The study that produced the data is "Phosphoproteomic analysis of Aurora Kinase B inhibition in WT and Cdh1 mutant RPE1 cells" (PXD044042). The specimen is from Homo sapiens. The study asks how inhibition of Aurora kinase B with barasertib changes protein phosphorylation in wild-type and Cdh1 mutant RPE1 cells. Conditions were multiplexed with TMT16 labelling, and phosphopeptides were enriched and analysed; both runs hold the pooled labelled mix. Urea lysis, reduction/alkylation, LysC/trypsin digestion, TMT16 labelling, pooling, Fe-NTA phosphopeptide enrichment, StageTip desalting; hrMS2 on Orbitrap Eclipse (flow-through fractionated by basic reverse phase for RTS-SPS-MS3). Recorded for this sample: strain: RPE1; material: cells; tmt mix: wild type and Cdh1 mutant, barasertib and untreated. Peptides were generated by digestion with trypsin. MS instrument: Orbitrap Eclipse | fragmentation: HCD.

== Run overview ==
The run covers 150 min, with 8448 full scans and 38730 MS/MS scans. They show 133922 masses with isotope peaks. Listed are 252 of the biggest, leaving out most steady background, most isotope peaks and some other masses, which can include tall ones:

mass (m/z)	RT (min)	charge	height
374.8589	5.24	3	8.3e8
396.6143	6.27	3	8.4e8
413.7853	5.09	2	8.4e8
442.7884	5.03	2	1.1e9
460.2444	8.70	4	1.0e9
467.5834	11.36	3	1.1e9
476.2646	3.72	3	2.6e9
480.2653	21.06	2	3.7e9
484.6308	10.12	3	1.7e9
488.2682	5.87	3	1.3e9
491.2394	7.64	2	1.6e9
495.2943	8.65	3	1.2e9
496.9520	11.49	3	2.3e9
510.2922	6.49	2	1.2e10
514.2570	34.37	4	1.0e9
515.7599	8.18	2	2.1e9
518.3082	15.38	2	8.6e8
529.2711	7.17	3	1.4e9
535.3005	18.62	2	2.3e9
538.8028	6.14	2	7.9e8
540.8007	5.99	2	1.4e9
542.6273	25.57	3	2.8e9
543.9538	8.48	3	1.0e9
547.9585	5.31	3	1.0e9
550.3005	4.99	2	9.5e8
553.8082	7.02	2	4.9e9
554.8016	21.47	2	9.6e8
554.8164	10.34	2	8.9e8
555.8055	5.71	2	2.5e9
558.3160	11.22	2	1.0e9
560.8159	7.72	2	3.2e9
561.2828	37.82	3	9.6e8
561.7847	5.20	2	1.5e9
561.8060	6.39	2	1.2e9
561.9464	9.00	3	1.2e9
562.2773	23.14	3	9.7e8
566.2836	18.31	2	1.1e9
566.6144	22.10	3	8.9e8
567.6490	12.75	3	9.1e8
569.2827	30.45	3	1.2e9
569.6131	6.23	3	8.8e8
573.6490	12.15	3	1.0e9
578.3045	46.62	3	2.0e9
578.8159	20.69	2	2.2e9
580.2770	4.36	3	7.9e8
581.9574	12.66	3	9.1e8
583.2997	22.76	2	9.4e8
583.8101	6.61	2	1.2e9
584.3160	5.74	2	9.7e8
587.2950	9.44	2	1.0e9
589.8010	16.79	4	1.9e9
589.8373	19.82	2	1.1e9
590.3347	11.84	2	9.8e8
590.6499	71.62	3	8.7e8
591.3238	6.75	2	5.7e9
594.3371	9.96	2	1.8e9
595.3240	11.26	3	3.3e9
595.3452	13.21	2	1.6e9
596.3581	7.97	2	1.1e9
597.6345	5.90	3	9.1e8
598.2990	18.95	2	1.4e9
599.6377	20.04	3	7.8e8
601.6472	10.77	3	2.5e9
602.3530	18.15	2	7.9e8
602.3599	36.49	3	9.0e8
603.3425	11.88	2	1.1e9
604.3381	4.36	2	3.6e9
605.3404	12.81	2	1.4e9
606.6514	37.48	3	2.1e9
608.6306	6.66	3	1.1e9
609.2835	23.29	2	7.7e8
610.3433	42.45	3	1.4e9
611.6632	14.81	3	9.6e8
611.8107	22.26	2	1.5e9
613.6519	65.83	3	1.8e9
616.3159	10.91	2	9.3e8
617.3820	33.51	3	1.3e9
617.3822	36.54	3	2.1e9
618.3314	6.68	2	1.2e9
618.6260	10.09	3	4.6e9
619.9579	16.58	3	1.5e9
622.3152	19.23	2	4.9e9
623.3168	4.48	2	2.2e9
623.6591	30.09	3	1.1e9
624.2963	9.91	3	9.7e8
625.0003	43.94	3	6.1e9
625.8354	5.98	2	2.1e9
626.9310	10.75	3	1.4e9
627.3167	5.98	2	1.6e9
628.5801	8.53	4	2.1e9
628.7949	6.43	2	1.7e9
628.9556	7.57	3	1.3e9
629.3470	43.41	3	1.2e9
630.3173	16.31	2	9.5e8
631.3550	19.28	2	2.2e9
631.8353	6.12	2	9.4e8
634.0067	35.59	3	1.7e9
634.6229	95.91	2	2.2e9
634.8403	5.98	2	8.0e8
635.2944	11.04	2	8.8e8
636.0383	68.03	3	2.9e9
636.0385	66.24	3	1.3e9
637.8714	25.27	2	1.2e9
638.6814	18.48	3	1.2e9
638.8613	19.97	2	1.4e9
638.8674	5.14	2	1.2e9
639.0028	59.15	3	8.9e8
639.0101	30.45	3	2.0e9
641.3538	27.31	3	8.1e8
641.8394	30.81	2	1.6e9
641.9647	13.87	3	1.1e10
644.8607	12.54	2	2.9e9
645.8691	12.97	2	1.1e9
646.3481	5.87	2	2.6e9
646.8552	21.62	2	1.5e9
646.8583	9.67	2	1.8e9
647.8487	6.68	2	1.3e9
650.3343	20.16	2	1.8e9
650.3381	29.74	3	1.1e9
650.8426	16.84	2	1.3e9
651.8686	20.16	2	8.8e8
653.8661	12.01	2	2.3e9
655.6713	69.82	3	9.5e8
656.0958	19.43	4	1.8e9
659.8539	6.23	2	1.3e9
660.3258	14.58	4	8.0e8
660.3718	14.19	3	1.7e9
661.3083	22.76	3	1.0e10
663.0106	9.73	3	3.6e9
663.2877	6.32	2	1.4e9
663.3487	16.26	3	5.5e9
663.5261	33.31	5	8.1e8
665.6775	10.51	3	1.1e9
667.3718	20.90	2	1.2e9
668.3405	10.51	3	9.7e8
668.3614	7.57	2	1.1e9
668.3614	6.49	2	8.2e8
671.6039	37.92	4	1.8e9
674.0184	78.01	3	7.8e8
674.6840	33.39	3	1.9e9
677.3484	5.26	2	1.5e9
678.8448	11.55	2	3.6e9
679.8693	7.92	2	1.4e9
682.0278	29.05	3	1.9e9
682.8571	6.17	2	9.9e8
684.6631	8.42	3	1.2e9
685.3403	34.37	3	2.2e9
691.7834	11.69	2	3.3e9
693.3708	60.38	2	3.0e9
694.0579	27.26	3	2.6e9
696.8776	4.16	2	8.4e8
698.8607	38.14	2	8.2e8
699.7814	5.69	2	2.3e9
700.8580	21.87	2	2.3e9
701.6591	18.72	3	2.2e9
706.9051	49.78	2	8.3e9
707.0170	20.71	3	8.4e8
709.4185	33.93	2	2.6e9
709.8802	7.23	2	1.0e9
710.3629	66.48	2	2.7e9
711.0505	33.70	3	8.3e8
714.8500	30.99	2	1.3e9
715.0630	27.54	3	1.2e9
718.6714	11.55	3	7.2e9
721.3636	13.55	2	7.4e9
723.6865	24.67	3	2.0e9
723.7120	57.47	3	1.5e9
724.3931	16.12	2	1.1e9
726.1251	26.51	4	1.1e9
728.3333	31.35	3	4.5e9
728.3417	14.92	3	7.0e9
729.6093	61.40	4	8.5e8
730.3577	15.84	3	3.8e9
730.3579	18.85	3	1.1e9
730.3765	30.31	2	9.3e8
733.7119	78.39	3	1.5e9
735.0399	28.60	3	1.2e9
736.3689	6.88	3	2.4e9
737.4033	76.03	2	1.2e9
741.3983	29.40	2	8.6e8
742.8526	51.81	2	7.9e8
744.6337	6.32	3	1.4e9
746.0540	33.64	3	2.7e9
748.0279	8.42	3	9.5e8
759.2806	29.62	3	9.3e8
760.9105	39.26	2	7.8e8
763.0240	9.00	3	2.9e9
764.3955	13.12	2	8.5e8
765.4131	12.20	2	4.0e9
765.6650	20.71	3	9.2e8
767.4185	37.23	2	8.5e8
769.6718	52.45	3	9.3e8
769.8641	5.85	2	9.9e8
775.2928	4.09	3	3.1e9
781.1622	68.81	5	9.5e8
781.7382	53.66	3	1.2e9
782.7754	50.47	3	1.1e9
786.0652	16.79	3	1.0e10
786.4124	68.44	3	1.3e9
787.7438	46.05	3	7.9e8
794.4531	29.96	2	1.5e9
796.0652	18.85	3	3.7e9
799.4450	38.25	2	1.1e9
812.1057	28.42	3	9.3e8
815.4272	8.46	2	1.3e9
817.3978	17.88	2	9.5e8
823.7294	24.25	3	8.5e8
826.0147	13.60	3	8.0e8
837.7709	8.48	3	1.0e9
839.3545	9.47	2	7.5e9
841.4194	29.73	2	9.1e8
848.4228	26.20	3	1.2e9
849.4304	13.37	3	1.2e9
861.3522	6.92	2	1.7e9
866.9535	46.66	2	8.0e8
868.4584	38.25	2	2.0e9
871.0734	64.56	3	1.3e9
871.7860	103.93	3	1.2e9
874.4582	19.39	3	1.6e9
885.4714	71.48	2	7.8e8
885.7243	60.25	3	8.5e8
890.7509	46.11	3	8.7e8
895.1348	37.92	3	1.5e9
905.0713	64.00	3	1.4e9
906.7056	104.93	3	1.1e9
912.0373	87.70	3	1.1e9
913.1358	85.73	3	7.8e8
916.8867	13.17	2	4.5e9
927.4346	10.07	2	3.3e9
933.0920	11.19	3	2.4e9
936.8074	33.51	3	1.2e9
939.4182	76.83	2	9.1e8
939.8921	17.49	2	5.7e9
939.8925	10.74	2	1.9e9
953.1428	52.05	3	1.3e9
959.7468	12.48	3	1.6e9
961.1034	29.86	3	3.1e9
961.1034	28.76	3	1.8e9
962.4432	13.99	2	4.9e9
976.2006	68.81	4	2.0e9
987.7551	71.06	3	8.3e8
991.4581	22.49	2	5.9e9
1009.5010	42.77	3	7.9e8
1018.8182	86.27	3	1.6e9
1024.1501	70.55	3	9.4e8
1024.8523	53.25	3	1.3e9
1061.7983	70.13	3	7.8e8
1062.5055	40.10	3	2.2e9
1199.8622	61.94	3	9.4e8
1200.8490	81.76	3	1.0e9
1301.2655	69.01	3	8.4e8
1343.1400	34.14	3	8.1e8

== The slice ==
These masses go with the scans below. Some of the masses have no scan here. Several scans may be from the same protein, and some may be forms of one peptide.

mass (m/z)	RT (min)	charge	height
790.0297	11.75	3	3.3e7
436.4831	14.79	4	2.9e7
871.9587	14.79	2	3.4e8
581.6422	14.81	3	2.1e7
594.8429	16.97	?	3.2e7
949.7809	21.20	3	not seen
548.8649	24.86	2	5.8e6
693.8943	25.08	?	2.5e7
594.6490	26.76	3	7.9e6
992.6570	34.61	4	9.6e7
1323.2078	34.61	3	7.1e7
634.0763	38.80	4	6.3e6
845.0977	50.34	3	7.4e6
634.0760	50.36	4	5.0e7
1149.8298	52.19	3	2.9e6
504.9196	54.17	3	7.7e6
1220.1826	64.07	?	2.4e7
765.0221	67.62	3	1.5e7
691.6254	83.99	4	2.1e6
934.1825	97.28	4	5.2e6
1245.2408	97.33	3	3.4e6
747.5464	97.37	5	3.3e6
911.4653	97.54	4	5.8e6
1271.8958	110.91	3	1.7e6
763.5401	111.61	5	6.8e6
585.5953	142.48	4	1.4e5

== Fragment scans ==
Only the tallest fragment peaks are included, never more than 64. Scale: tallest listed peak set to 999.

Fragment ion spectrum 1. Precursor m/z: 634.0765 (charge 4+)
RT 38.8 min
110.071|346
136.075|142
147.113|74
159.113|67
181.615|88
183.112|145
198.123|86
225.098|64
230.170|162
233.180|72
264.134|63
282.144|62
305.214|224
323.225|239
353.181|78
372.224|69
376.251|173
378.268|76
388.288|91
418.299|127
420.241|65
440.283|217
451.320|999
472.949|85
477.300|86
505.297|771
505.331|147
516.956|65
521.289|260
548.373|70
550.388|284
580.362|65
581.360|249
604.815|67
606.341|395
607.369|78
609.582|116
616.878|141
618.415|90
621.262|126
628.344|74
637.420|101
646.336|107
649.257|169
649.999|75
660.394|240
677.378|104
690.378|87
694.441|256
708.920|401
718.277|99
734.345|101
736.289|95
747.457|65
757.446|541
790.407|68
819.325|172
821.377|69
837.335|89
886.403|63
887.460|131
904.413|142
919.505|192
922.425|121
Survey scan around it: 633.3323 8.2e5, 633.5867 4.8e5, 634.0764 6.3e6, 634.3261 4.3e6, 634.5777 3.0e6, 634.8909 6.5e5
Proposed peptides:
* (+304.21)-LSLEGDHST(+79.97)PPSAYGSVK(+304.21) (0.60)
* (+304.21)-LSLEGDHS(+79.97)TPPSAYGSVK(+304.21) (0.20)
* (+304.21)-LSLEGDHSTPPS(+79.97)AYGSVK(+304.21) (0.10)
* (+304.21)-LSLEGDHSTPPSAY(+79.97)GSVK(+304.21) (0.05)
The doubt is over which residue is modified.
Protein: Annexin A2 (ANXA2, P07355) (or a close relative)
Annotation for the first candidate: 110.071 -> imm H; 136.075 -> imm Y; 264.134 -> int(PPS-H2O); 282.144 -> int(PPS); 305.214 -> intact tag; 353.181 -> int(PPSA); 418.299 -> b1+; 451.320 -> y1+; 505.331 -> b2+; 550.388 -> y2+; 609.582 -> precursor-H3PO4++++; 618.415 -> b3+; 637.420 -> y3+; 690.378 -> y11-H3PO4++; 694.441 -> y4+; 747.457 -> b4+; 919.505 -> b6+

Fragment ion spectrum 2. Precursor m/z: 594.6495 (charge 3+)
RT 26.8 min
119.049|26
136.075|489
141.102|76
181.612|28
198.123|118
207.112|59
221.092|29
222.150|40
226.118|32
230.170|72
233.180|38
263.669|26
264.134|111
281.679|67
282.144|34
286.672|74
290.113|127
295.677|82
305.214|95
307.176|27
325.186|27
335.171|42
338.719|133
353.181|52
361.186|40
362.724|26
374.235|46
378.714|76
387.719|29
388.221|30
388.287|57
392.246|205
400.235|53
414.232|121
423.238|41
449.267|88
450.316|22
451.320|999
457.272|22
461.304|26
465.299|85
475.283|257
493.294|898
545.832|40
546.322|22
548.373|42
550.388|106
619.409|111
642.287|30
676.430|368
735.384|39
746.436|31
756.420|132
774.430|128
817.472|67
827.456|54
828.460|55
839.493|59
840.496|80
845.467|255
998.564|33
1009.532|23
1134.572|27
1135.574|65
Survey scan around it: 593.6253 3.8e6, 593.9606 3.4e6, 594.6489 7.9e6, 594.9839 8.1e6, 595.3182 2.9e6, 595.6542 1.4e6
Proposed peptides:
* (+304.21)-STPPSAYGS(+79.97)VK(+304.21) (0.99)
Protein: Annexin A2 (ANXA2, P07355) (or a close relative)
Annotation: 136.075 -> imm Y; 221.092 -> int(YG); 264.134 -> int(PPS-H2O); 282.144 -> int(PPS); 305.214 -> intact tag; 338.719 -> y4-H3PO4++; 353.181 -> int(PPSA); 392.246 -> b1+; 451.320 -> y1+; 465.299 -> a2+; 475.283 -> b2-H2O+; 493.294 -> b2+; 550.388 -> y2+; 619.409 -> y3-H3PO4+; 676.430 -> y4-H3PO4+; 746.436 -> a5+; 756.420 -> b5-H2O+; 774.430 -> b5+; 817.472 -> a6+; 827.456 -> b6-H2O+; 828.460 -> b6-H2O+ isotope; 839.493 -> y5-H3PO4+; 845.467 -> b6+; 1134.572 -> b9-H3PO4+

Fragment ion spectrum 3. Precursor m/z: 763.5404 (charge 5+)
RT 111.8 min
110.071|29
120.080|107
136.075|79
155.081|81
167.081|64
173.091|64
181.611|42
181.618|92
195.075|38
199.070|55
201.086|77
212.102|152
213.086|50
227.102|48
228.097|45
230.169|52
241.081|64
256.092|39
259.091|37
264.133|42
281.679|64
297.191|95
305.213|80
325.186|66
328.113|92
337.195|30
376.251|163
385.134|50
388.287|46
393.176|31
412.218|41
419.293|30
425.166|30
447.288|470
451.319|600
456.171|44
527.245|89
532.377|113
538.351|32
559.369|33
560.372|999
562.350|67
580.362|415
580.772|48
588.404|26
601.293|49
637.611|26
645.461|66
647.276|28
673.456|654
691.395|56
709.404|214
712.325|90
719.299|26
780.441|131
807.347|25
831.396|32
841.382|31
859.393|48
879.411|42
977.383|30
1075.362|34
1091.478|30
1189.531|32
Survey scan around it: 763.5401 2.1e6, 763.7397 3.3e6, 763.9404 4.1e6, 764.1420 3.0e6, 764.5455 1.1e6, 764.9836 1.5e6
Proposed peptides:
* (+304.21)-AALIPGGLS(+79.97)DGQFYS(+79.97)PPESEAGS(+79.97)EEAEEK(+304.21) (0.25)
* (+304.21)-AALIPGGLS(+79.97)DGQFYS(+79.97)PPES(+79.97)EAGSEEAEEK(+304.21) (0.15)
* (+304.21)-AALIPGGLSDGQFYS(+79.97)PPES(+79.97)EAGS(+79.97)EEAEEK(+304.21) (0.15)
* (+304.21)-AALIPGGLS(+79.97)DGQFY(+79.97)S(+79.97)PPESEAGSEEAEEK(+304.21) (0.10)
The doubt is over which residue is modified.
Protein: STARD3 N-terminal-like protein (STARD3NL, O95772), if the peptide is right
Annotation for the first candidate: 120.080 -> imm F; 136.075 -> imm Y; 155.081 -> int(PG); 173.091 -> int(EA-CO); 201.086 -> int(EA); 212.102 -> int(PGG); 227.102 -> int(PE); 241.081 -> int(EE-H2O); 259.091 -> int(EE); 281.679 -> y2-H2O++; 305.213 -> intact tag; 325.186 -> int(IPGG); 376.251 -> b1+; 419.293 -> a2+; 447.288 -> b2+; 451.319 -> y1+; 532.377 -> a3+; 560.372 -> b3+; 562.350 -> y2-H2O+; 580.362 -> y2+; 645.461 -> a4+; 673.456 -> b4+; 691.395 -> y3-H2O+; 709.404 -> y3+; 780.441 -> y4+

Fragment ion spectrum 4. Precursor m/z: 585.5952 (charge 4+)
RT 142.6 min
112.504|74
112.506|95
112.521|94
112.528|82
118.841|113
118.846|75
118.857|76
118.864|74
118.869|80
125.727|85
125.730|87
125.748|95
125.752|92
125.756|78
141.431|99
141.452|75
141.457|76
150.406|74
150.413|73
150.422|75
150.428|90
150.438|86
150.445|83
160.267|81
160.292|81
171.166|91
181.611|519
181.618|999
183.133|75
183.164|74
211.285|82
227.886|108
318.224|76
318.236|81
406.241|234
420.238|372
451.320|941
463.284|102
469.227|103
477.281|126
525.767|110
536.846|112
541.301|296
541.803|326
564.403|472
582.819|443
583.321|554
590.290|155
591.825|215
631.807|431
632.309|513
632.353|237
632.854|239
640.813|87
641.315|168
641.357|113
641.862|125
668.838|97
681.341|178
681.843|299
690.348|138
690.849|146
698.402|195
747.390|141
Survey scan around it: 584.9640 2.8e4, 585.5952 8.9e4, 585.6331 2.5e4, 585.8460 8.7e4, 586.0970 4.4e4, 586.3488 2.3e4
Proposed peptides:
* (+304.21)-SALS(+79.97)GHLETVILGLLK(+304.21) (0.95)
Protein: Annexin A2 (ANXA2, P07355) (or a close relative)
Annotation: 420.238 -> b6-H3PO4++; 451.320 -> y1+; 463.284 -> b2+; 469.227 -> b6++; 525.767 -> b7++; 541.301 -> b8-H3PO4++; 541.803 -> b8-H3PO4++ isotope; 564.403 -> y2+; 590.290 -> b8++; 591.825 -> b9-H3PO4++; 631.807 -> b9-H2O++; 632.309 -> b9-H2O++ isotope; 640.813 -> b9++; 641.357 -> b10-H3PO4++; 641.862 -> b10-H3PO4++ isotope; 681.341 -> b10-H2O++; 690.348 -> b10++; 690.849 -> b10++ isotope

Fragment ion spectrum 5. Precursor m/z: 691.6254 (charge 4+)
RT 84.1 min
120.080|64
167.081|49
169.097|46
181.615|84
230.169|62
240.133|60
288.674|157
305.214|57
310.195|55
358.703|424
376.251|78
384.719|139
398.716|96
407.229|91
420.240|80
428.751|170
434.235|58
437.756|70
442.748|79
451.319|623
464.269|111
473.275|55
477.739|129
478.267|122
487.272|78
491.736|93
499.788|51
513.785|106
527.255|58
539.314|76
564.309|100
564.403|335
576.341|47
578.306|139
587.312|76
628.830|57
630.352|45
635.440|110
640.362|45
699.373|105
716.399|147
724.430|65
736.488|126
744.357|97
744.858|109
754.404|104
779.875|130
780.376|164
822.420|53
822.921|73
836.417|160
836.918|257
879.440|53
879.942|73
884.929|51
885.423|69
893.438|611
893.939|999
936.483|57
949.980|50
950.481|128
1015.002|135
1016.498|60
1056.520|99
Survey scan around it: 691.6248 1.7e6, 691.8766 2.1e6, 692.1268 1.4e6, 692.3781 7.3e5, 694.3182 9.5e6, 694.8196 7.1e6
Proposed peptides:
* (+304.21)-AYTNFDAERDALNIETAIK(+304.21) (0.99)
Protein: Annexin A2 (ANXA2, P07355) (or a close relative)
Annotation: 120.080 -> imm F; 305.214 -> intact tag; 376.251 -> b1+; 451.319 -> y1+; 539.314 -> b2+; 564.403 -> y2+; 635.440 -> y3+; 640.362 -> b3+; 736.488 -> y4+; 744.357 -> b10++; 744.858 -> b10++ isotope; 754.404 -> b4+; 779.875 -> b11++; 780.376 -> b11++ isotope; 836.417 -> b12++; 836.918 -> b12++ isotope; 884.929 -> b13-NH3++; 885.423 -> b13-NH3++ isotope; 893.438 -> b13++; 893.939 -> b13++ isotope; 949.980 -> b14++; 1016.498 -> b6+; 1056.520 -> b16-NH3++

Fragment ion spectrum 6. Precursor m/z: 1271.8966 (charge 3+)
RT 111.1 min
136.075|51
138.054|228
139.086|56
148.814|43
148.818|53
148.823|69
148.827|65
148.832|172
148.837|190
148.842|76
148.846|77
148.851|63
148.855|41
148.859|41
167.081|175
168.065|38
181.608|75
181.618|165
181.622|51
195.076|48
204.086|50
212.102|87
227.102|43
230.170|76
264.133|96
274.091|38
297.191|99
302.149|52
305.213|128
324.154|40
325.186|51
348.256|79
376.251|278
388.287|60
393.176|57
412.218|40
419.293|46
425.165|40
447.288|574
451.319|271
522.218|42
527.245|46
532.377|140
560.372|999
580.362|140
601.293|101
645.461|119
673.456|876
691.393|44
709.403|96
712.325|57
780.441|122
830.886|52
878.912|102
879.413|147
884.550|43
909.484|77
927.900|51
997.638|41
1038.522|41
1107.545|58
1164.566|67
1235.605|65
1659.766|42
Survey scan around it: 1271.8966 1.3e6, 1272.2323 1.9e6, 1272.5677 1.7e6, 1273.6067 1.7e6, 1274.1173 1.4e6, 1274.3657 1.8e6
Proposed peptides:
* (+304.21)-AALIPGGLSDGQFYS(+79.97)PPES(+79.97)EAGS(+79.97)EEAEEK(+304.21) (0.45)
* (+304.21)-AALIPGGLS(+79.97)DGQFYSPPES(+79.97)EAGS(+79.97)EEAEEK(+304.21) (0.25)
* (+304.21)-AALIPGGLS(+79.97)DGQFYS(+79.97)PPESEAGS(+79.97)EEAEEK(+304.21) (0.15)
The doubt is over which residue is modified.
Protein: STARD3 N-terminal-like protein (STARD3NL, O95772)
Annotation for the first candidate: 136.075 -> imm Y; 212.102 -> int(PGG); 227.102 -> int(PE); 305.213 -> intact tag; 324.154 -> int(PPE); 325.186 -> int(IPGG); 348.256 -> a1+; 376.251 -> b1+; 412.218 -> int(PGGLS); 419.293 -> a2+; 447.288 -> b2+; 451.319 -> y1+; 527.245 -> int(PGGLSD); 532.377 -> a3+; 560.372 -> b3+; 580.362 -> y2+; 645.461 -> a4+; 673.456 -> b4+; 691.393 -> y3-H2O+; 709.403 -> y3+; 780.441 -> y4+; 884.550 -> b7+; 909.484 -> y5+; 927.900 -> y14-H3PO4++; 997.638 -> b8+; 1038.522 -> y6+; 1107.545 -> y7-H3PO4+; 1164.566 -> y8-H3PO4+; 1235.605 -> y9-H3PO4+

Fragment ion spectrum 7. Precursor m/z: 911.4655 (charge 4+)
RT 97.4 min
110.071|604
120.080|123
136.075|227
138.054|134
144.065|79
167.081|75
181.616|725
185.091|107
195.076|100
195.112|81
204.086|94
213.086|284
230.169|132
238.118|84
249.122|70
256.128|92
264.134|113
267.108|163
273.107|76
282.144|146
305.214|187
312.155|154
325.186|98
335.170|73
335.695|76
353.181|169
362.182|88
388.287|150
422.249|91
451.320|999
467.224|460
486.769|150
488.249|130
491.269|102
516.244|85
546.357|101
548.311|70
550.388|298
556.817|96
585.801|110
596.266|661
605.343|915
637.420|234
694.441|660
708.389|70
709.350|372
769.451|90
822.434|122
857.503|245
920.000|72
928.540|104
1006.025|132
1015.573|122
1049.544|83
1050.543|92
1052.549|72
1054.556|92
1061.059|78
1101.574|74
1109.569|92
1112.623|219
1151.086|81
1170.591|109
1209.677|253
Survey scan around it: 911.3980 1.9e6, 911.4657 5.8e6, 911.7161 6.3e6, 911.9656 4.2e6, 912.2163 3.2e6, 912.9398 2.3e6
Proposed peptides:
* (+42.01)-STVHEILC(+57.02)K(+304.21)LS(+79.97)LEGDHSTPPSAYGSVK(+304.21) (0.98)
Protein: Annexin A2 (ANXA2, P07355) (or a close relative)
Annotation: 110.071 -> imm H; 136.075 -> imm Y; 167.081 -> int(PS-H2O); 185.091 -> int(PS); 195.112 -> int(PP); 213.086 -> b2-H2O+; 238.118 -> int(PSA-H2O); 256.128 -> int(PSA); 264.134 -> int(PPS-H2O); 267.108 -> int(HE); 282.144 -> int(PPS); 305.214 -> intact tag; 312.155 -> b3-H2O+; 353.181 -> int(PPSA); 451.320 -> y1+; 467.224 -> b4+; 516.244 -> int(EILC(+57.02)); 550.388 -> y2+; 556.817 -> y8++; 596.266 -> b5+; 605.343 -> y9++; 637.420 -> y3+; 694.441 -> y4+; 709.350 -> b6+; 822.434 -> b7+; 857.503 -> y5+; 920.000 -> b13-H3PO4++; 928.540 -> y6+; 1006.025 -> b15-H3PO4++; 1015.573 -> y7+; 1112.623 -> y8+; 1209.677 -> y9+

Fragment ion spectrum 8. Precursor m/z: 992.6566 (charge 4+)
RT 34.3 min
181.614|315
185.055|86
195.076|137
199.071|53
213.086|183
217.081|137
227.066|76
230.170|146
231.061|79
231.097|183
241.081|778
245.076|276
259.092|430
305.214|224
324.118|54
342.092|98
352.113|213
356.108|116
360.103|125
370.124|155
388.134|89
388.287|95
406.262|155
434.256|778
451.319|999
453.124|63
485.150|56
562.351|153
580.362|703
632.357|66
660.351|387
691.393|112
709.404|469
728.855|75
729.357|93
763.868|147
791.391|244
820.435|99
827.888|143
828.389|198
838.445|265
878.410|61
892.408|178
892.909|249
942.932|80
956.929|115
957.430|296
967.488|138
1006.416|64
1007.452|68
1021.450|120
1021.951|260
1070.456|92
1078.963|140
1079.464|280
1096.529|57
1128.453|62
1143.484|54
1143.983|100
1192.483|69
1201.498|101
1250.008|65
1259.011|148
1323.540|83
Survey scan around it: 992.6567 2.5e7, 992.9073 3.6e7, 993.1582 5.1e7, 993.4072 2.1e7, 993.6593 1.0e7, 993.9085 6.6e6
Proposed peptides:
* (+304.21)-EPEMPGPREES(+79.97)EEEEDEDDEEEEEEEK(+304.21) (0.99)
Protein: Protein DEK (DEK, P35659)
Annotation: 217.081 -> int(ED-CO); 227.066 -> int(ED-H2O); 231.061 -> int(DD); 231.097 -> int(EE-CO); 241.081 -> int(EE-H2O); 245.076 -> int(ED); 259.092 -> int(EE); 305.214 -> intact tag; 342.092 -> int(DED-H2O); 360.103 -> int(DED); 370.124 -> int(EEE-H2O); 388.134 -> int(EEE); 406.262 -> a1+; 434.256 -> b1+; 451.319 -> y1+; 562.351 -> y2-H2O+; 580.362 -> y2+; 632.357 -> a3+; 660.351 -> b3+; 691.393 -> y3-H2O+; 709.404 -> y3+; 728.855 -> b10++; 729.357 -> b10++ isotope; 791.391 -> b4+; 820.435 -> y4-H2O+; 827.888 -> b12-H3PO4++; 828.389 -> b12-H3PO4++ isotope; 838.445 -> y4+; 892.408 -> b13-H3PO4++; 892.909 -> b13-H3PO4++ isotope; 956.929 -> b14-H3PO4++; 967.488 -> y5+; 1021.450 -> b15-H3PO4++; 1021.951 -> b15-H3PO4++ isotope; 1078.963 -> b16-H3PO4++; 1079.464 -> b16-H3PO4++ isotope; 1096.529 -> y6+; 1143.484 -> b17-H3PO4++; 1143.983 -> b17-H3PO4++ isotope; 1192.483 -> b17++

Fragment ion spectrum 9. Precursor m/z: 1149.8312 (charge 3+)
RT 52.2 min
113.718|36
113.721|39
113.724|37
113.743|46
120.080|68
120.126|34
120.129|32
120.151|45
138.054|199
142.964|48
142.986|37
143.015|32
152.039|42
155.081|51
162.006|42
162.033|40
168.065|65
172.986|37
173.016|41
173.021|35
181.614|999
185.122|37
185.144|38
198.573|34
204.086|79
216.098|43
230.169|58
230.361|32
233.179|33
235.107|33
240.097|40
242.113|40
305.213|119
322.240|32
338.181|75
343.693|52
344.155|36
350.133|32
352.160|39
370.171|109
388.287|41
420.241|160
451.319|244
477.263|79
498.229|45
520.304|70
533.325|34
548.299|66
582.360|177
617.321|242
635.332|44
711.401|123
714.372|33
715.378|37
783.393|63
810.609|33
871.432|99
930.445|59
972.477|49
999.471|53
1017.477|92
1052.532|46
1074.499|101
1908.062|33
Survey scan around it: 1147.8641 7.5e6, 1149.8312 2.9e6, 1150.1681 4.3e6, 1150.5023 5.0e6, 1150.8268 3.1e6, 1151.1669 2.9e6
Proposed peptides: none found

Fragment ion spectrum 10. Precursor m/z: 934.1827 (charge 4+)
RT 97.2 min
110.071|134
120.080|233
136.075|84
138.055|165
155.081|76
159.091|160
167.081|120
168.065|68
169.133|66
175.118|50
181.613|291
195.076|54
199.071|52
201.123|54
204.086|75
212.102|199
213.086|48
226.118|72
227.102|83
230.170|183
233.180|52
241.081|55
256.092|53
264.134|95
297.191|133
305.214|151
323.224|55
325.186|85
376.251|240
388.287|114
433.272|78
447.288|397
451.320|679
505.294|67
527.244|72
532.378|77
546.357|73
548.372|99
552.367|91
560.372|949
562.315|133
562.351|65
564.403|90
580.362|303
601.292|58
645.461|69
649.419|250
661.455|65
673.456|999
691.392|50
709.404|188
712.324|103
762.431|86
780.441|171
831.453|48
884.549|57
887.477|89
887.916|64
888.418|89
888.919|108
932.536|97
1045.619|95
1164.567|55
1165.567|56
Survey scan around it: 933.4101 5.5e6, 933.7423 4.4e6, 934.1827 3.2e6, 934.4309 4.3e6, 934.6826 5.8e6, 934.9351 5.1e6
Proposed peptides:
* (+304.21)-AALIPGGLSDGQFYS(+79.97)PPESEAGS(+79.97)EEAEEK(+304.21) (0.40)
* (+304.21)-AALIPGGLS(+79.97)DGQFYSPPESEAGS(+79.97)EEAEEK(+304.21) (0.15)
* (+304.21)-AALIPGGLSDGQFYS(+79.97)PPES(+79.97)EAGSEEAEEK(+304.21) (0.15)
* (+304.21)-AALIPGGLS(+79.97)DGQFYS(+79.97)PPESEAGSEEAEEK(+304.21) (0.05)
The doubt is over which residue is modified.
Protein: STARD3 N-terminal-like protein (STARD3NL, O95772), if the peptide is right
Annotation for the first candidate: 120.080 -> imm F; 136.075 -> imm Y; 155.081 -> int(PG); 201.123 -> int(LS); 212.102 -> int(PGG); 227.102 -> int(PE); 305.214 -> intact tag; 325.186 -> int(IPGG); 376.251 -> b1+; 447.288 -> b2+; 451.320 -> y1+; 527.244 -> int(PGGLSD); 532.378 -> a3+; 560.372 -> b3+; 562.351 -> y2-H2O+; 580.362 -> y2+; 645.461 -> a4+; 673.456 -> b4+; 691.392 -> y3-H2O+; 709.404 -> y3+; 762.431 -> y4-H2O+; 780.441 -> y4+; 884.549 -> b7+; 887.916 -> y14-H3PO4++; 888.418 -> y14-H3PO4++ isotope; 888.919 -> y14-H3PO4++ 2nd isotope; 1164.567 -> y8-H3PO4+; 1165.567 -> y8-H3PO4+ isotope

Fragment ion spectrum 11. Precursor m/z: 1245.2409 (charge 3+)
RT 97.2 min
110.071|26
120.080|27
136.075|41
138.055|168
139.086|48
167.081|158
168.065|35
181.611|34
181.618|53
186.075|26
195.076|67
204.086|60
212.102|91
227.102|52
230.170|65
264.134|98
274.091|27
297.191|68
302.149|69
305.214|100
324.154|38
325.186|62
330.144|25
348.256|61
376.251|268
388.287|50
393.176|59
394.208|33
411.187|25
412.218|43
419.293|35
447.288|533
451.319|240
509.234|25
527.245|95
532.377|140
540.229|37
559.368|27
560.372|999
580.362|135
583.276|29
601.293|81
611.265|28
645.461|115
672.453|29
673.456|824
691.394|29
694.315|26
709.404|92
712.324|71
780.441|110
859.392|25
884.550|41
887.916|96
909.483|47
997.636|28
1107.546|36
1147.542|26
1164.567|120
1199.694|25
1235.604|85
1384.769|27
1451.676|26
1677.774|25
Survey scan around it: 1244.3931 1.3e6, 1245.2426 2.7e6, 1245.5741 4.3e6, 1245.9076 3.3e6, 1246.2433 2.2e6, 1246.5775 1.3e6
Proposed peptides:
* (+304.21)-AALIPGGLSDGQFYS(+79.97)PPESEAGS(+79.97)EEAEEK(+304.21) (0.90)
* (+304.21)-AALIPGGLSDGQFY(+79.97)SPPESEAGS(+79.97)EEAEEK(+304.21) (0.05)
The doubt is over which residue is modified.
Protein: STARD3 N-terminal-like protein (STARD3NL, O95772)
Annotation for the first candidate: 120.080 -> imm F; 136.075 -> imm Y; 212.102 -> int(PGG); 227.102 -> int(PE); 305.214 -> intact tag; 324.154 -> int(PPE); 325.186 -> int(IPGG); 348.256 -> a1+; 376.251 -> b1+; 411.187 -> int(PPES); 412.218 -> int(PGGLS); 419.293 -> a2+; 447.288 -> b2+; 451.319 -> y1+; 527.245 -> int(PGGLSD); 532.377 -> a3+; 540.229 -> int(PPESE); 560.372 -> b3+; 580.362 -> y2+; 611.265 -> int(PPESEA); 645.461 -> a4+; 673.456 -> b4+; 691.394 -> y3-H2O+; 709.404 -> y3+; 780.441 -> y4+; 884.550 -> b7+; 887.916 -> y14-H3PO4++; 909.483 -> y5+; 997.636 -> b8+; 1107.546 -> y7-H3PO4+; 1164.567 -> y8-H3PO4+; 1199.694 -> b10+; 1235.604 -> y9-H3PO4+; 1384.769 -> b12+; 1451.676 -> y11-H3PO4+; 1677.774 -> y13-H3PO4+

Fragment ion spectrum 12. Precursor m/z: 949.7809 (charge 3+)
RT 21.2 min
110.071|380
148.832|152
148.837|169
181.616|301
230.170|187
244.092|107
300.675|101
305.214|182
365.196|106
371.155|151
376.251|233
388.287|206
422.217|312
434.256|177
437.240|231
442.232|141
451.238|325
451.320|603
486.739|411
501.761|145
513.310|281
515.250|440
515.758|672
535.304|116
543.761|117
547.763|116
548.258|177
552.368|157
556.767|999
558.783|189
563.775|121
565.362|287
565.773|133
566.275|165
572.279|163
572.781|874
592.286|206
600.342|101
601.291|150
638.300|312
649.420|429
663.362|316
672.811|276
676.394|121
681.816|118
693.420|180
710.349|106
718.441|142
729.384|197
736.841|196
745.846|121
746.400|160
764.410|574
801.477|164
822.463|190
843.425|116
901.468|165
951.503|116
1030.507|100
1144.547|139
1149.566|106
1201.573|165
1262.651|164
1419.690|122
Proposed peptides:
* (+304.21)-M(+15.99)NHLPEDMENALTGSQ(+0.98)SSHASLR picked at isotope +1 (0.25)
* (+304.21)-M(+15.99)N(+0.98)HLPEDMENALTGSQSSHASLR picked at isotope +1 (0.10)
Protein: STARD3 N-terminal-like protein (STARD3NL, O95772), if the peptide is right
Annotation for the first candidate: 110.071 -> imm H; 305.214 -> intact tag; 515.758 -> y10++; 566.275 -> y11++; 1030.507 -> y10+

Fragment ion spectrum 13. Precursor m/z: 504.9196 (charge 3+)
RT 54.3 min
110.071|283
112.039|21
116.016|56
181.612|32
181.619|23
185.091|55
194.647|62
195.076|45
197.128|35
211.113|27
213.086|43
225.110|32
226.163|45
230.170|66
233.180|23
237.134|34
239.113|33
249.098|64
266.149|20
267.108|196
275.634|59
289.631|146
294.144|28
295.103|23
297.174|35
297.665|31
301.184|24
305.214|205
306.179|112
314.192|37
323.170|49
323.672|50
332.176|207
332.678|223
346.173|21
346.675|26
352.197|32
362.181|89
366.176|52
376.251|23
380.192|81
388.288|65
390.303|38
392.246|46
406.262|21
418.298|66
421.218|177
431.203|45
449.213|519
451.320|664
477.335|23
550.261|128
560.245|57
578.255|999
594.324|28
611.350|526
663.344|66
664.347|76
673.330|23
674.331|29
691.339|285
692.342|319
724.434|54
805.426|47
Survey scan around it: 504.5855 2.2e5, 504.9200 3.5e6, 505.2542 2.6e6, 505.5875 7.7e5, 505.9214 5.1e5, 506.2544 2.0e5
Proposed peptides:
* (+42.01)-S(+79.97)TVHEILC(+57.02)K(+304.21) (0.80)
* (+42.01)-ST(+79.97)VHEILC(+57.02)K(+304.21) (0.20)
The doubt is over which residue is modified.
Protein: Annexin A2 (ANXA2, P07355) (or a close relative)
Annotation for the first candidate: 110.071 -> imm H; 213.086 -> b2-H3PO4+; 225.110 -> b4-H3PO4++; 226.163 -> y1++; 237.134 -> int(VH); 239.113 -> int(HE-CO); 249.098 -> int(HE-H2O); 267.108 -> int(HE); 289.631 -> b5-H3PO4++; 297.665 -> y2-NH3++; 305.214 -> intact tag; 306.179 -> y2++; 346.173 -> b6-H3PO4++; 362.181 -> int(HEI-H2O); 366.176 -> int(VHE); 380.192 -> int(HEI); 449.213 -> b4-H3PO4+; 451.320 -> y1+; 578.255 -> b5-H3PO4+; 594.324 -> y2-NH3+; 611.350 -> y2+; 691.339 -> b6-H3PO4+; 724.434 -> y3+

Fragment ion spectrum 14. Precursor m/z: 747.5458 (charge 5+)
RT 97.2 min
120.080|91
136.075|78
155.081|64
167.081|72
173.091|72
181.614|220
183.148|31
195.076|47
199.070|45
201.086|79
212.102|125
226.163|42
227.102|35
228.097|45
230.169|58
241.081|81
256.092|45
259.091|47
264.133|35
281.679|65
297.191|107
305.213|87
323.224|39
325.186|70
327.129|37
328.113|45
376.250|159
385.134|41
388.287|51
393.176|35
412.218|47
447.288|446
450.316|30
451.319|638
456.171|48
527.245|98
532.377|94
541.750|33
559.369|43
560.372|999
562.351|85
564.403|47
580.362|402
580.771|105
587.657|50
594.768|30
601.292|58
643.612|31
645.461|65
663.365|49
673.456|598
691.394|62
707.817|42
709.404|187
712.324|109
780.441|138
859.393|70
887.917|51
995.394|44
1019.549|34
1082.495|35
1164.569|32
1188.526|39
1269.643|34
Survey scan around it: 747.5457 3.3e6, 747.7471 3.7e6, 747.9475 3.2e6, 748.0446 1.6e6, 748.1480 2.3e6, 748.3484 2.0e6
Proposed peptides:
* (+304.21)-AALIPGGLSDGQFYS(+79.97)PPESEAGS(+79.97)EEAEEK(+304.21) (0.40)
* (+304.21)-AALIPGGLS(+79.97)DGQFYSPPESEAGS(+79.97)EEAEEK(+304.21) (0.15)
* (+304.21)-AALIPGGLSDGQFYS(+79.97)PPES(+79.97)EAGSEEAEEK(+304.21) (0.15)
* (+304.21)-AALIPGGLS(+79.97)DGQFYS(+79.97)PPESEAGSEEAEEK(+304.21) (0.05)
The doubt is over which residue is modified.
Protein: STARD3 N-terminal-like protein (STARD3NL, O95772), if the peptide is right
Annotation for the first candidate: 120.080 -> imm F; 136.075 -> imm Y; 155.081 -> int(PG); 173.091 -> int(EA-CO); 201.086 -> int(EA); 212.102 -> int(PGG); 226.163 -> y1++; 227.102 -> int(PE); 241.081 -> int(EE-H2O); 259.091 -> int(EE); 281.679 -> y2-H2O++; 305.213 -> intact tag; 325.186 -> int(IPGG); 376.250 -> b1+; 412.218 -> int(PGGLS); 447.288 -> b2+; 451.319 -> y1+; 527.245 -> int(PGGLSD); 532.377 -> a3+; 560.372 -> b3+; 562.351 -> y2-H2O+; 580.362 -> y2+; 645.461 -> a4+; 673.456 -> b4+; 691.394 -> y3-H2O+; 709.404 -> y3+; 780.441 -> y4+; 887.917 -> y14-H3PO4++; 1164.569 -> y8-H3PO4+

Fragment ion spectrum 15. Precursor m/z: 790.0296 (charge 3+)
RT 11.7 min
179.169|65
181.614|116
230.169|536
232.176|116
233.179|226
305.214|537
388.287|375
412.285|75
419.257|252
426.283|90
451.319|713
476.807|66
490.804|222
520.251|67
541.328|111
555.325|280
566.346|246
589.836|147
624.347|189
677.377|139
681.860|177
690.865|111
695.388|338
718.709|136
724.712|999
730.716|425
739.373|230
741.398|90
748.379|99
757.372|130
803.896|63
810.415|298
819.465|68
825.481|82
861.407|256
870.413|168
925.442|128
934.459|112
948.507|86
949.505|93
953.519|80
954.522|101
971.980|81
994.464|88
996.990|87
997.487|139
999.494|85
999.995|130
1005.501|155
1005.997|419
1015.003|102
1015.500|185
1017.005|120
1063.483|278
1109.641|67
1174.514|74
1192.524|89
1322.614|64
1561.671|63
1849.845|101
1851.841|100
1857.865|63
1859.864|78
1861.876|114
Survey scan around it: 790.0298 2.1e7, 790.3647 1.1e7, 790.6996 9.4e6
Proposed peptides:
* (+304.21)-NK(+304.21)EES(+79.97)S(+79.97)DDEDK(+304.21) (0.99)
Protein: Protein DEK (DEK, P35659)
Annotation: 305.214 -> intact tag; 419.257 -> b1+; 426.283 -> b2++; 451.319 -> y1+; 490.804 -> b3++; 555.325 -> b4++; 566.346 -> y2+; 589.836 -> b5-H3PO4++; 677.377 -> y3-H2O+; 695.388 -> y3+; 757.372 -> precursor-H3PO4+++; 810.415 -> y4+; 925.442 -> y5+; 994.464 -> y6-H3PO4+; 1109.641 -> b4+; 1851.841 -> y10-H3PO4+

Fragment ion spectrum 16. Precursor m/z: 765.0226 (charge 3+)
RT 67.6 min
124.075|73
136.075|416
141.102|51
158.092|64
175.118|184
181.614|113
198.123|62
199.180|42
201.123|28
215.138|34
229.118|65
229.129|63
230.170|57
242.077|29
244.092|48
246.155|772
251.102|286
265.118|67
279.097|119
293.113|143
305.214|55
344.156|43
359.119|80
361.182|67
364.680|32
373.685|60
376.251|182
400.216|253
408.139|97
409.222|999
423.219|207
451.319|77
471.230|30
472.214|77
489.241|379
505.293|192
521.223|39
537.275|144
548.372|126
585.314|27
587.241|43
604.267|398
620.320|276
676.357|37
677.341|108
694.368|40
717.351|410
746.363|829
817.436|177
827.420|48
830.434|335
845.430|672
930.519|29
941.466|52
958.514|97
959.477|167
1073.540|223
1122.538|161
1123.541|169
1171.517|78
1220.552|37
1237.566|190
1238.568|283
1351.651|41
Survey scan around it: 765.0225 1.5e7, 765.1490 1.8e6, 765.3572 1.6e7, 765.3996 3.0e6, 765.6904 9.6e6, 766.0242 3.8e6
Proposed peptides:
* (+304.21)-AEDGS(+79.97)VIDYELIDQDAR (0.99)
Protein: Annexin A2 (ANXA2, P07355)
Annotation: 136.075 -> imm Y; 158.092 -> y1-NH3+; 175.118 -> y1+; 201.123 -> int(ID-CO); 229.118 -> int(ID); 229.129 -> y2-NH3+; 244.092 -> int(DQ); 246.155 -> y2+; 251.102 -> int(DY-CO); 265.118 -> int(YE-CO); 279.097 -> int(DY); 293.113 -> int(YE); 305.214 -> intact tag; 344.156 -> y3-NH3+; 359.119 -> int(DQD); 361.182 -> y3+; 376.251 -> b1+; 408.139 -> int(DYE); 471.230 -> y4-H2O+; 472.214 -> y4-NH3+; 489.241 -> y4+; 505.293 -> b2+; 521.223 -> int(IDYE); 587.241 -> y5-NH3+; 604.267 -> y5+; 620.320 -> b3+; 677.341 -> b4+; 717.351 -> y6+; 746.363 -> b5-H3PO4+; 830.434 -> y7+; 845.430 -> b6-H3PO4+; 941.466 -> y8-H2O+; 958.514 -> b7-H3PO4+; 959.477 -> y8+; 1073.540 -> b8-H3PO4+; 1122.538 -> y9+; 1123.541 -> y9+ isotope; 1171.517 -> b8+; 1237.566 -> y10+; 1238.568 -> y10+ isotope

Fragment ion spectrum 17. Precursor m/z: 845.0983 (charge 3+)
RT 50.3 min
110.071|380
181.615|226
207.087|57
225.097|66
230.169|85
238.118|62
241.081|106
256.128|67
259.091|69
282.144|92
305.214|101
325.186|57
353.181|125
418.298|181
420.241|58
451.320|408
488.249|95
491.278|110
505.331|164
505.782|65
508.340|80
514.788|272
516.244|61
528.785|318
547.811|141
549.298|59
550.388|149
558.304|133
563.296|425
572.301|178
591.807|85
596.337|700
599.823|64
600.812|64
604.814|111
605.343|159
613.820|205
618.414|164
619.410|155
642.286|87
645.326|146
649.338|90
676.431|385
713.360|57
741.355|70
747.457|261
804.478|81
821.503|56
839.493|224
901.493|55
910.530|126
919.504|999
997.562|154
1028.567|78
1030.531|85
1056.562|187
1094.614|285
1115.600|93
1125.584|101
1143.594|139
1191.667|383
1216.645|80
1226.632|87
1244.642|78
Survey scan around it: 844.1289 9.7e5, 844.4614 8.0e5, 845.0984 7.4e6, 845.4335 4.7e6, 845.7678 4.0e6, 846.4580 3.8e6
Compared with scan 2, the neutral mass is about 751.35 Da heavier. Shared peaks include that scan's y1+ and y2+. Shifted by that mass: scan 2's b1+ to 1143.594 (b8+ here), b2+ to 1244.642 (b9+ here).
Proposed peptides:
* (+304.21)-LSLEGDHSTPPSAYGS(+79.97)VK(+304.21) (0.99)
Protein: Annexin A2 (ANXA2, P07355) (or a close relative)
Annotation: 110.071 -> imm H; 207.087 -> int(HS-H2O); 225.097 -> int(HS); 238.118 -> int(PSA-H2O); 256.128 -> int(PSA); 282.144 -> int(PPS); 305.214 -> intact tag; 353.181 -> int(PPSA); 418.298 -> b1+; 451.320 -> y1+; 505.331 -> b2+; 516.244 -> int(PPSAY); 528.785 -> b7++; 547.811 -> y8-H3PO4++; 550.388 -> y2+; 563.296 -> b8-H2O++; 572.301 -> b8++; 596.337 -> y9-H3PO4++; 613.820 -> b9-H2O++; 618.414 -> b3+; 619.410 -> y3-H3PO4+; 645.326 -> y9++; 676.431 -> y4-H3PO4+; 747.457 -> b4+; 804.478 -> b5+; 839.493 -> y5-H3PO4+; 901.493 -> b6-H2O+; 910.530 -> y6-H3PO4+; 919.504 -> b6+; 997.562 -> y7-H3PO4+; 1028.567 -> a7+; 1056.562 -> b7+; 1094.614 -> y8-H3PO4+; 1115.600 -> a8+; 1125.584 -> b8-H2O+; 1143.594 -> b8+; 1191.667 -> y9-H3PO4+; 1216.645 -> a9+; 1226.632 -> b9-H2O+; 1244.642 -> b9+

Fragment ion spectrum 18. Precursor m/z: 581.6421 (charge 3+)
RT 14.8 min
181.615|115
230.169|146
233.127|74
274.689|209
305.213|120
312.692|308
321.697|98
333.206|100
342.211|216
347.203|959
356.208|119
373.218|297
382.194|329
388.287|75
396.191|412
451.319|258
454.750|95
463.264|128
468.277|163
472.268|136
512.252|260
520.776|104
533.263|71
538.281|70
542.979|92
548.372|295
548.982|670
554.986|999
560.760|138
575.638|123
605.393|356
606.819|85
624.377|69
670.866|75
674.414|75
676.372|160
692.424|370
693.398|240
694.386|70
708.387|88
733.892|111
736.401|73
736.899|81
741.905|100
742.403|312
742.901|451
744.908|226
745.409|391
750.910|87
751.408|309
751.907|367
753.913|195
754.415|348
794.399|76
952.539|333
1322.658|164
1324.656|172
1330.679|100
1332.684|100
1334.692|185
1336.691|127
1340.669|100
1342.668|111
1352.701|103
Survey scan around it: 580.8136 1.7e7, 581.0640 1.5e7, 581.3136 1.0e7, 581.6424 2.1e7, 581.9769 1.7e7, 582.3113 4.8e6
Proposed peptides:
* (+304.21)-YRS(+79.97)PYSGPK(+304.21) (0.99)
Protein: RNA-binding protein 39 (RBM39, Q14498)
Annotation: 274.689 -> y2++; 305.213 -> intact tag; 312.692 -> b2++; 347.203 -> b3-H3PO4++; 396.191 -> b3++; 451.319 -> y1+; 468.277 -> b1+; 520.776 -> b6-H3PO4++; 548.372 -> y2+; 548.982 -> precursor-H3PO4+++; 560.760 -> b6-H2O++; 575.638 -> precursor-H2O+++; 605.393 -> y3+; 624.377 -> b2+; 674.414 -> y4-H2O+; 692.424 -> y4+; 693.398 -> b3-H3PO4+; 952.539 -> y6+

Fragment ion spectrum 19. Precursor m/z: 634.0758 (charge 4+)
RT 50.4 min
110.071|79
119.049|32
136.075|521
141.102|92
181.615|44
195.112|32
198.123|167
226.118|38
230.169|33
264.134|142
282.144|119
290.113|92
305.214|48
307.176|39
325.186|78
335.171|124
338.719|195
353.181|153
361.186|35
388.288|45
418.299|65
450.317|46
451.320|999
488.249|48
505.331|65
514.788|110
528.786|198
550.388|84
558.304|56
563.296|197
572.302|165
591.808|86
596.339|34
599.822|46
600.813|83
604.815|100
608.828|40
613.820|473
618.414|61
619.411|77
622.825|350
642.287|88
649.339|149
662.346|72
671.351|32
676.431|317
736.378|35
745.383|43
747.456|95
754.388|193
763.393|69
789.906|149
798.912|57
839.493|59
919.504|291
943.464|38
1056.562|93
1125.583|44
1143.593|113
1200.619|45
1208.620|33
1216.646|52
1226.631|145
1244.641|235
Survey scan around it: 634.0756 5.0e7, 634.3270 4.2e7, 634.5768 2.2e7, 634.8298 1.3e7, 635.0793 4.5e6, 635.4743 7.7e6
Same neutral mass as scan 17, in a different charge state and at about the same time. Recurring here: scan 17's b6+, b7+, b7++, b8+, b8++, b9+, y1+ and y2+.
Proposed peptides:
* (+304.21)-LSLEGDHSTPPSAYGS(+79.97)VK(+304.21) (0.99)
Protein: Annexin A2 (ANXA2, P07355) (or a close relative)
Annotation: 110.071 -> imm H; 136.075 -> imm Y; 195.112 -> int(PP); 264.134 -> int(PPS-H2O); 282.144 -> int(PPS); 305.214 -> intact tag; 338.719 -> y4-H3PO4++; 353.181 -> int(PPSA); 418.299 -> b1+; 451.320 -> y1+; 505.331 -> b2+; 528.786 -> b7++; 550.388 -> y2+; 563.296 -> b8-H2O++; 572.302 -> b8++; 596.339 -> y9-H3PO4++; 613.820 -> b9-H2O++; 618.414 -> b3+; 619.411 -> y3-H3PO4+; 622.825 -> b9++; 662.346 -> b10-H2O++; 671.351 -> b10++; 676.431 -> y4-H3PO4+; 747.456 -> b4+; 754.388 -> b12-H2O++; 763.393 -> b12++; 789.906 -> b13-H2O++; 798.912 -> b13++; 839.493 -> y5-H3PO4+; 919.504 -> b6+; 943.464 -> b16-H3PO4++; 1056.562 -> b7+; 1125.583 -> b8-H2O+; 1143.593 -> b8+; 1216.646 -> a9+; 1226.631 -> b9-H2O+; 1244.641 -> b9+

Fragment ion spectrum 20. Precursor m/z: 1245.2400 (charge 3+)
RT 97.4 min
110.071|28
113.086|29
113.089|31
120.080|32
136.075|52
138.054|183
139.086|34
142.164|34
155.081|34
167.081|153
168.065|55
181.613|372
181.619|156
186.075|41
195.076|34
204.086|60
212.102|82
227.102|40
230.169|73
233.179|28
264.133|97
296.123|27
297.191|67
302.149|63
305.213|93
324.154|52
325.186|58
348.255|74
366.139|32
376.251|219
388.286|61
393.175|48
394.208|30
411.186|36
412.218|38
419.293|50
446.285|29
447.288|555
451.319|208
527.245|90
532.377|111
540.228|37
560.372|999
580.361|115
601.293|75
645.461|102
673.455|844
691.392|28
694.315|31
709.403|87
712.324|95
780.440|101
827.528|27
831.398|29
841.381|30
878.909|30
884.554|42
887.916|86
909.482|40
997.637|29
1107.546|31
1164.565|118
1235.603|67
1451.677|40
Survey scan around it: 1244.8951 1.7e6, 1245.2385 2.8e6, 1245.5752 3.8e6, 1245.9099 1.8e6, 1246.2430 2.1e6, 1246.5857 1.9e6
Same precursor as scan 11 and at about the same time. Shared peaks include that scan's b4+, b7+, b8+, y1+, y2+, y3+, y4+ and y5+.
Proposed peptides:
* (+304.21)-AALIPGGLSDGQFYS(+79.97)PPESEAGS(+79.97)EEAEEK(+304.21) (0.55)
* (+304.21)-AALIPGGLS(+79.97)DGQFYSPPESEAGS(+79.97)EEAEEK(+304.21) (0.40)
The doubt is over which residue is modified.
Protein: STARD3 N-terminal-like protein (STARD3NL, O95772)
Annotation for the first candidate: 120.080 -> imm F; 136.075 -> imm Y; 155.081 -> int(PG); 212.102 -> int(PGG); 227.102 -> int(PE); 305.213 -> intact tag; 324.154 -> int(PPE); 325.186 -> int(IPGG); 348.255 -> a1+; 376.251 -> b1+; 411.186 -> int(PPES); 412.218 -> int(PGGLS); 419.293 -> a2+; 447.288 -> b2+; 451.319 -> y1+; 527.245 -> int(PGGLSD); 532.377 -> a3+; 540.228 -> int(PPESE); 560.372 -> b3+; 580.361 -> y2+; 645.461 -> a4+; 673.455 -> b4+; 691.392 -> y3-H2O+; 709.403 -> y3+; 780.440 -> y4+; 827.528 -> b6+; 884.554 -> b7+; 887.916 -> y14-H3PO4++; 909.482 -> y5+; 997.637 -> b8+; 1107.546 -> y7-H3PO4+; 1164.565 -> y8-H3PO4+; 1235.603 -> y9-H3PO4+; 1451.677 -> y11-H3PO4+

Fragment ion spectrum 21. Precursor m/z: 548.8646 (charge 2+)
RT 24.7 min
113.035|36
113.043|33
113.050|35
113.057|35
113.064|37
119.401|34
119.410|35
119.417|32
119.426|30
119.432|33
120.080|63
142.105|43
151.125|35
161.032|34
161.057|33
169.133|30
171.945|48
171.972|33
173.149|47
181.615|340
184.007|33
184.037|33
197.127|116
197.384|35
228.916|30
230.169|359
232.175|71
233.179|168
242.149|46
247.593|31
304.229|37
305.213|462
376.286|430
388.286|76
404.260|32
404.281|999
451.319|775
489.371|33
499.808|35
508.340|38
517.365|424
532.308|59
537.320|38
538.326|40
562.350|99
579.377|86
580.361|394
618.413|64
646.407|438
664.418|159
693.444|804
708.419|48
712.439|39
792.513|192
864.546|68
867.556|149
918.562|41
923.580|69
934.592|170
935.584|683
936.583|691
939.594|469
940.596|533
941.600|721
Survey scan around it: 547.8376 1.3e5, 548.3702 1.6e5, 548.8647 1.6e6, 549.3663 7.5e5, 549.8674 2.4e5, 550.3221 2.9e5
Proposed peptides: unassigned

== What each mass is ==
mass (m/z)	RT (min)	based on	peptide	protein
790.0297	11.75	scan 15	(+304.21)-NK(+304.21)EES(+79.97)S(+79.97)DDEDK(+304.21)	DEK
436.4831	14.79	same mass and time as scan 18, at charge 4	(+304.21)-YRS(+79.97)PYSGPK(+304.21)	RBM39
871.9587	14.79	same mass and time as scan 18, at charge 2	(+304.21)-YRS(+79.97)PYSGPK(+304.21)	RBM39
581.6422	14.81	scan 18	(+304.21)-YRS(+79.97)PYSGPK(+304.21)	RBM39
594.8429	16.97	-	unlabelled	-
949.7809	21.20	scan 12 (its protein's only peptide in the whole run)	(+304.21)-M(+15.99)NHLPEDMENALTGSQ(+0.98)SSHASLR picked at isotope +1 (only a guess)	STARD3NL, if the peptide is right (rests on one peptide)
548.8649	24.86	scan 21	unlabelled	-
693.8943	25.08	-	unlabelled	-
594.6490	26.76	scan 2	(+304.21)-STPPSAYGS(+79.97)VK(+304.21)	ANXA2 (or a close relative)
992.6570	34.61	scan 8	(+304.21)-EPEMPGPREES(+79.97)EEEEDEDDEEEEEEEK(+304.21)	DEK
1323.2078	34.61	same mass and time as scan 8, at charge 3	(+304.21)-EPEMPGPREES(+79.97)EEEEDEDDEEEEEEEK(+304.21)	DEK
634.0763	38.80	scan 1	(+304.21)-LSLEGDHST(+79.97)PPSAYGSVK(+304.21) (site uncertain)	ANXA2 (or a close relative)
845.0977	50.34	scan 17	(+304.21)-LSLEGDHSTPPSAYGS(+79.97)VK(+304.21)	ANXA2 (or a close relative)
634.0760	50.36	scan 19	(+304.21)-LSLEGDHSTPPSAYGS(+79.97)VK(+304.21)	ANXA2 (or a close relative)
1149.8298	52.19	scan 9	unlabelled	-
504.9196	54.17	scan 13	(+42.01)-S(+79.97)TVHEILC(+57.02)K(+304.21) (site uncertain)	ANXA2 (or a close relative)
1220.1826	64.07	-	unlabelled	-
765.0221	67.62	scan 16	(+304.21)-AEDGS(+79.97)VIDYELIDQDAR	ANXA2
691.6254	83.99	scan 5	(+304.21)-AYTNFDAERDALNIETAIK(+304.21)	ANXA2 (or a close relative)
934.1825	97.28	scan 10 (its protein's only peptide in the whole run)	(+304.21)-AALIPGGLSDGQFYS(+79.97)PPESEAGS(+79.97)EEAEEK(+304.21) (only a guess)	STARD3NL, if the peptide is right (rests on one peptide)
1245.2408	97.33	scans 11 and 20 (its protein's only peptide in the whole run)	(+304.21)-AALIPGGLSDGQFYS(+79.97)PPESEAGS(+79.97)EEAEEK(+304.21) (site uncertain)	STARD3NL (rests on one peptide)
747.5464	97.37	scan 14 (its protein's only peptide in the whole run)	(+304.21)-AALIPGGLSDGQFYS(+79.97)PPESEAGS(+79.97)EEAEEK(+304.21) (only a guess)	STARD3NL, if the peptide is right (rests on one peptide)
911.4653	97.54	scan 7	(+42.01)-STVHEILC(+57.02)K(+304.21)LS(+79.97)LEGDHSTPPSAYGSVK(+304.21)	ANXA2 (or a close relative)
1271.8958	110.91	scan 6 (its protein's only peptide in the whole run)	(+304.21)-AALIPGGLSDGQFYS(+79.97)PPES(+79.97)EAGS(+79.97)EEAEEK(+304.21) (site uncertain)	STARD3NL (rests on one peptide)
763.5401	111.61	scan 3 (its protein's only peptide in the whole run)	(+304.21)-AALIPGGLS(+79.97)DGQFYS(+79.97)PPESEAGS(+79.97)EEAEEK(+304.21) (only a guess)	STARD3NL, if the peptide is right (rests on one peptide)
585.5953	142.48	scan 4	(+304.21)-SALS(+79.97)GHLETVILGLLK(+304.21)	ANXA2 (or a close relative)

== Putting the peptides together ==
- Scans 1, 2, 4, 5, 7, 13, 16, 17 and 19: 7 peptides of Annexin A2 (ANXA2, P07355). These scans cover residues 2-47, 89-104 and 180-196 of its 339 residues. 6 of the peptides could also come from a close relative.
- Scans 8 and 15: 2 peptides of Protein DEK (DEK, P35659). These scans cover residues 22-48 and 239-249 of its 375 residues.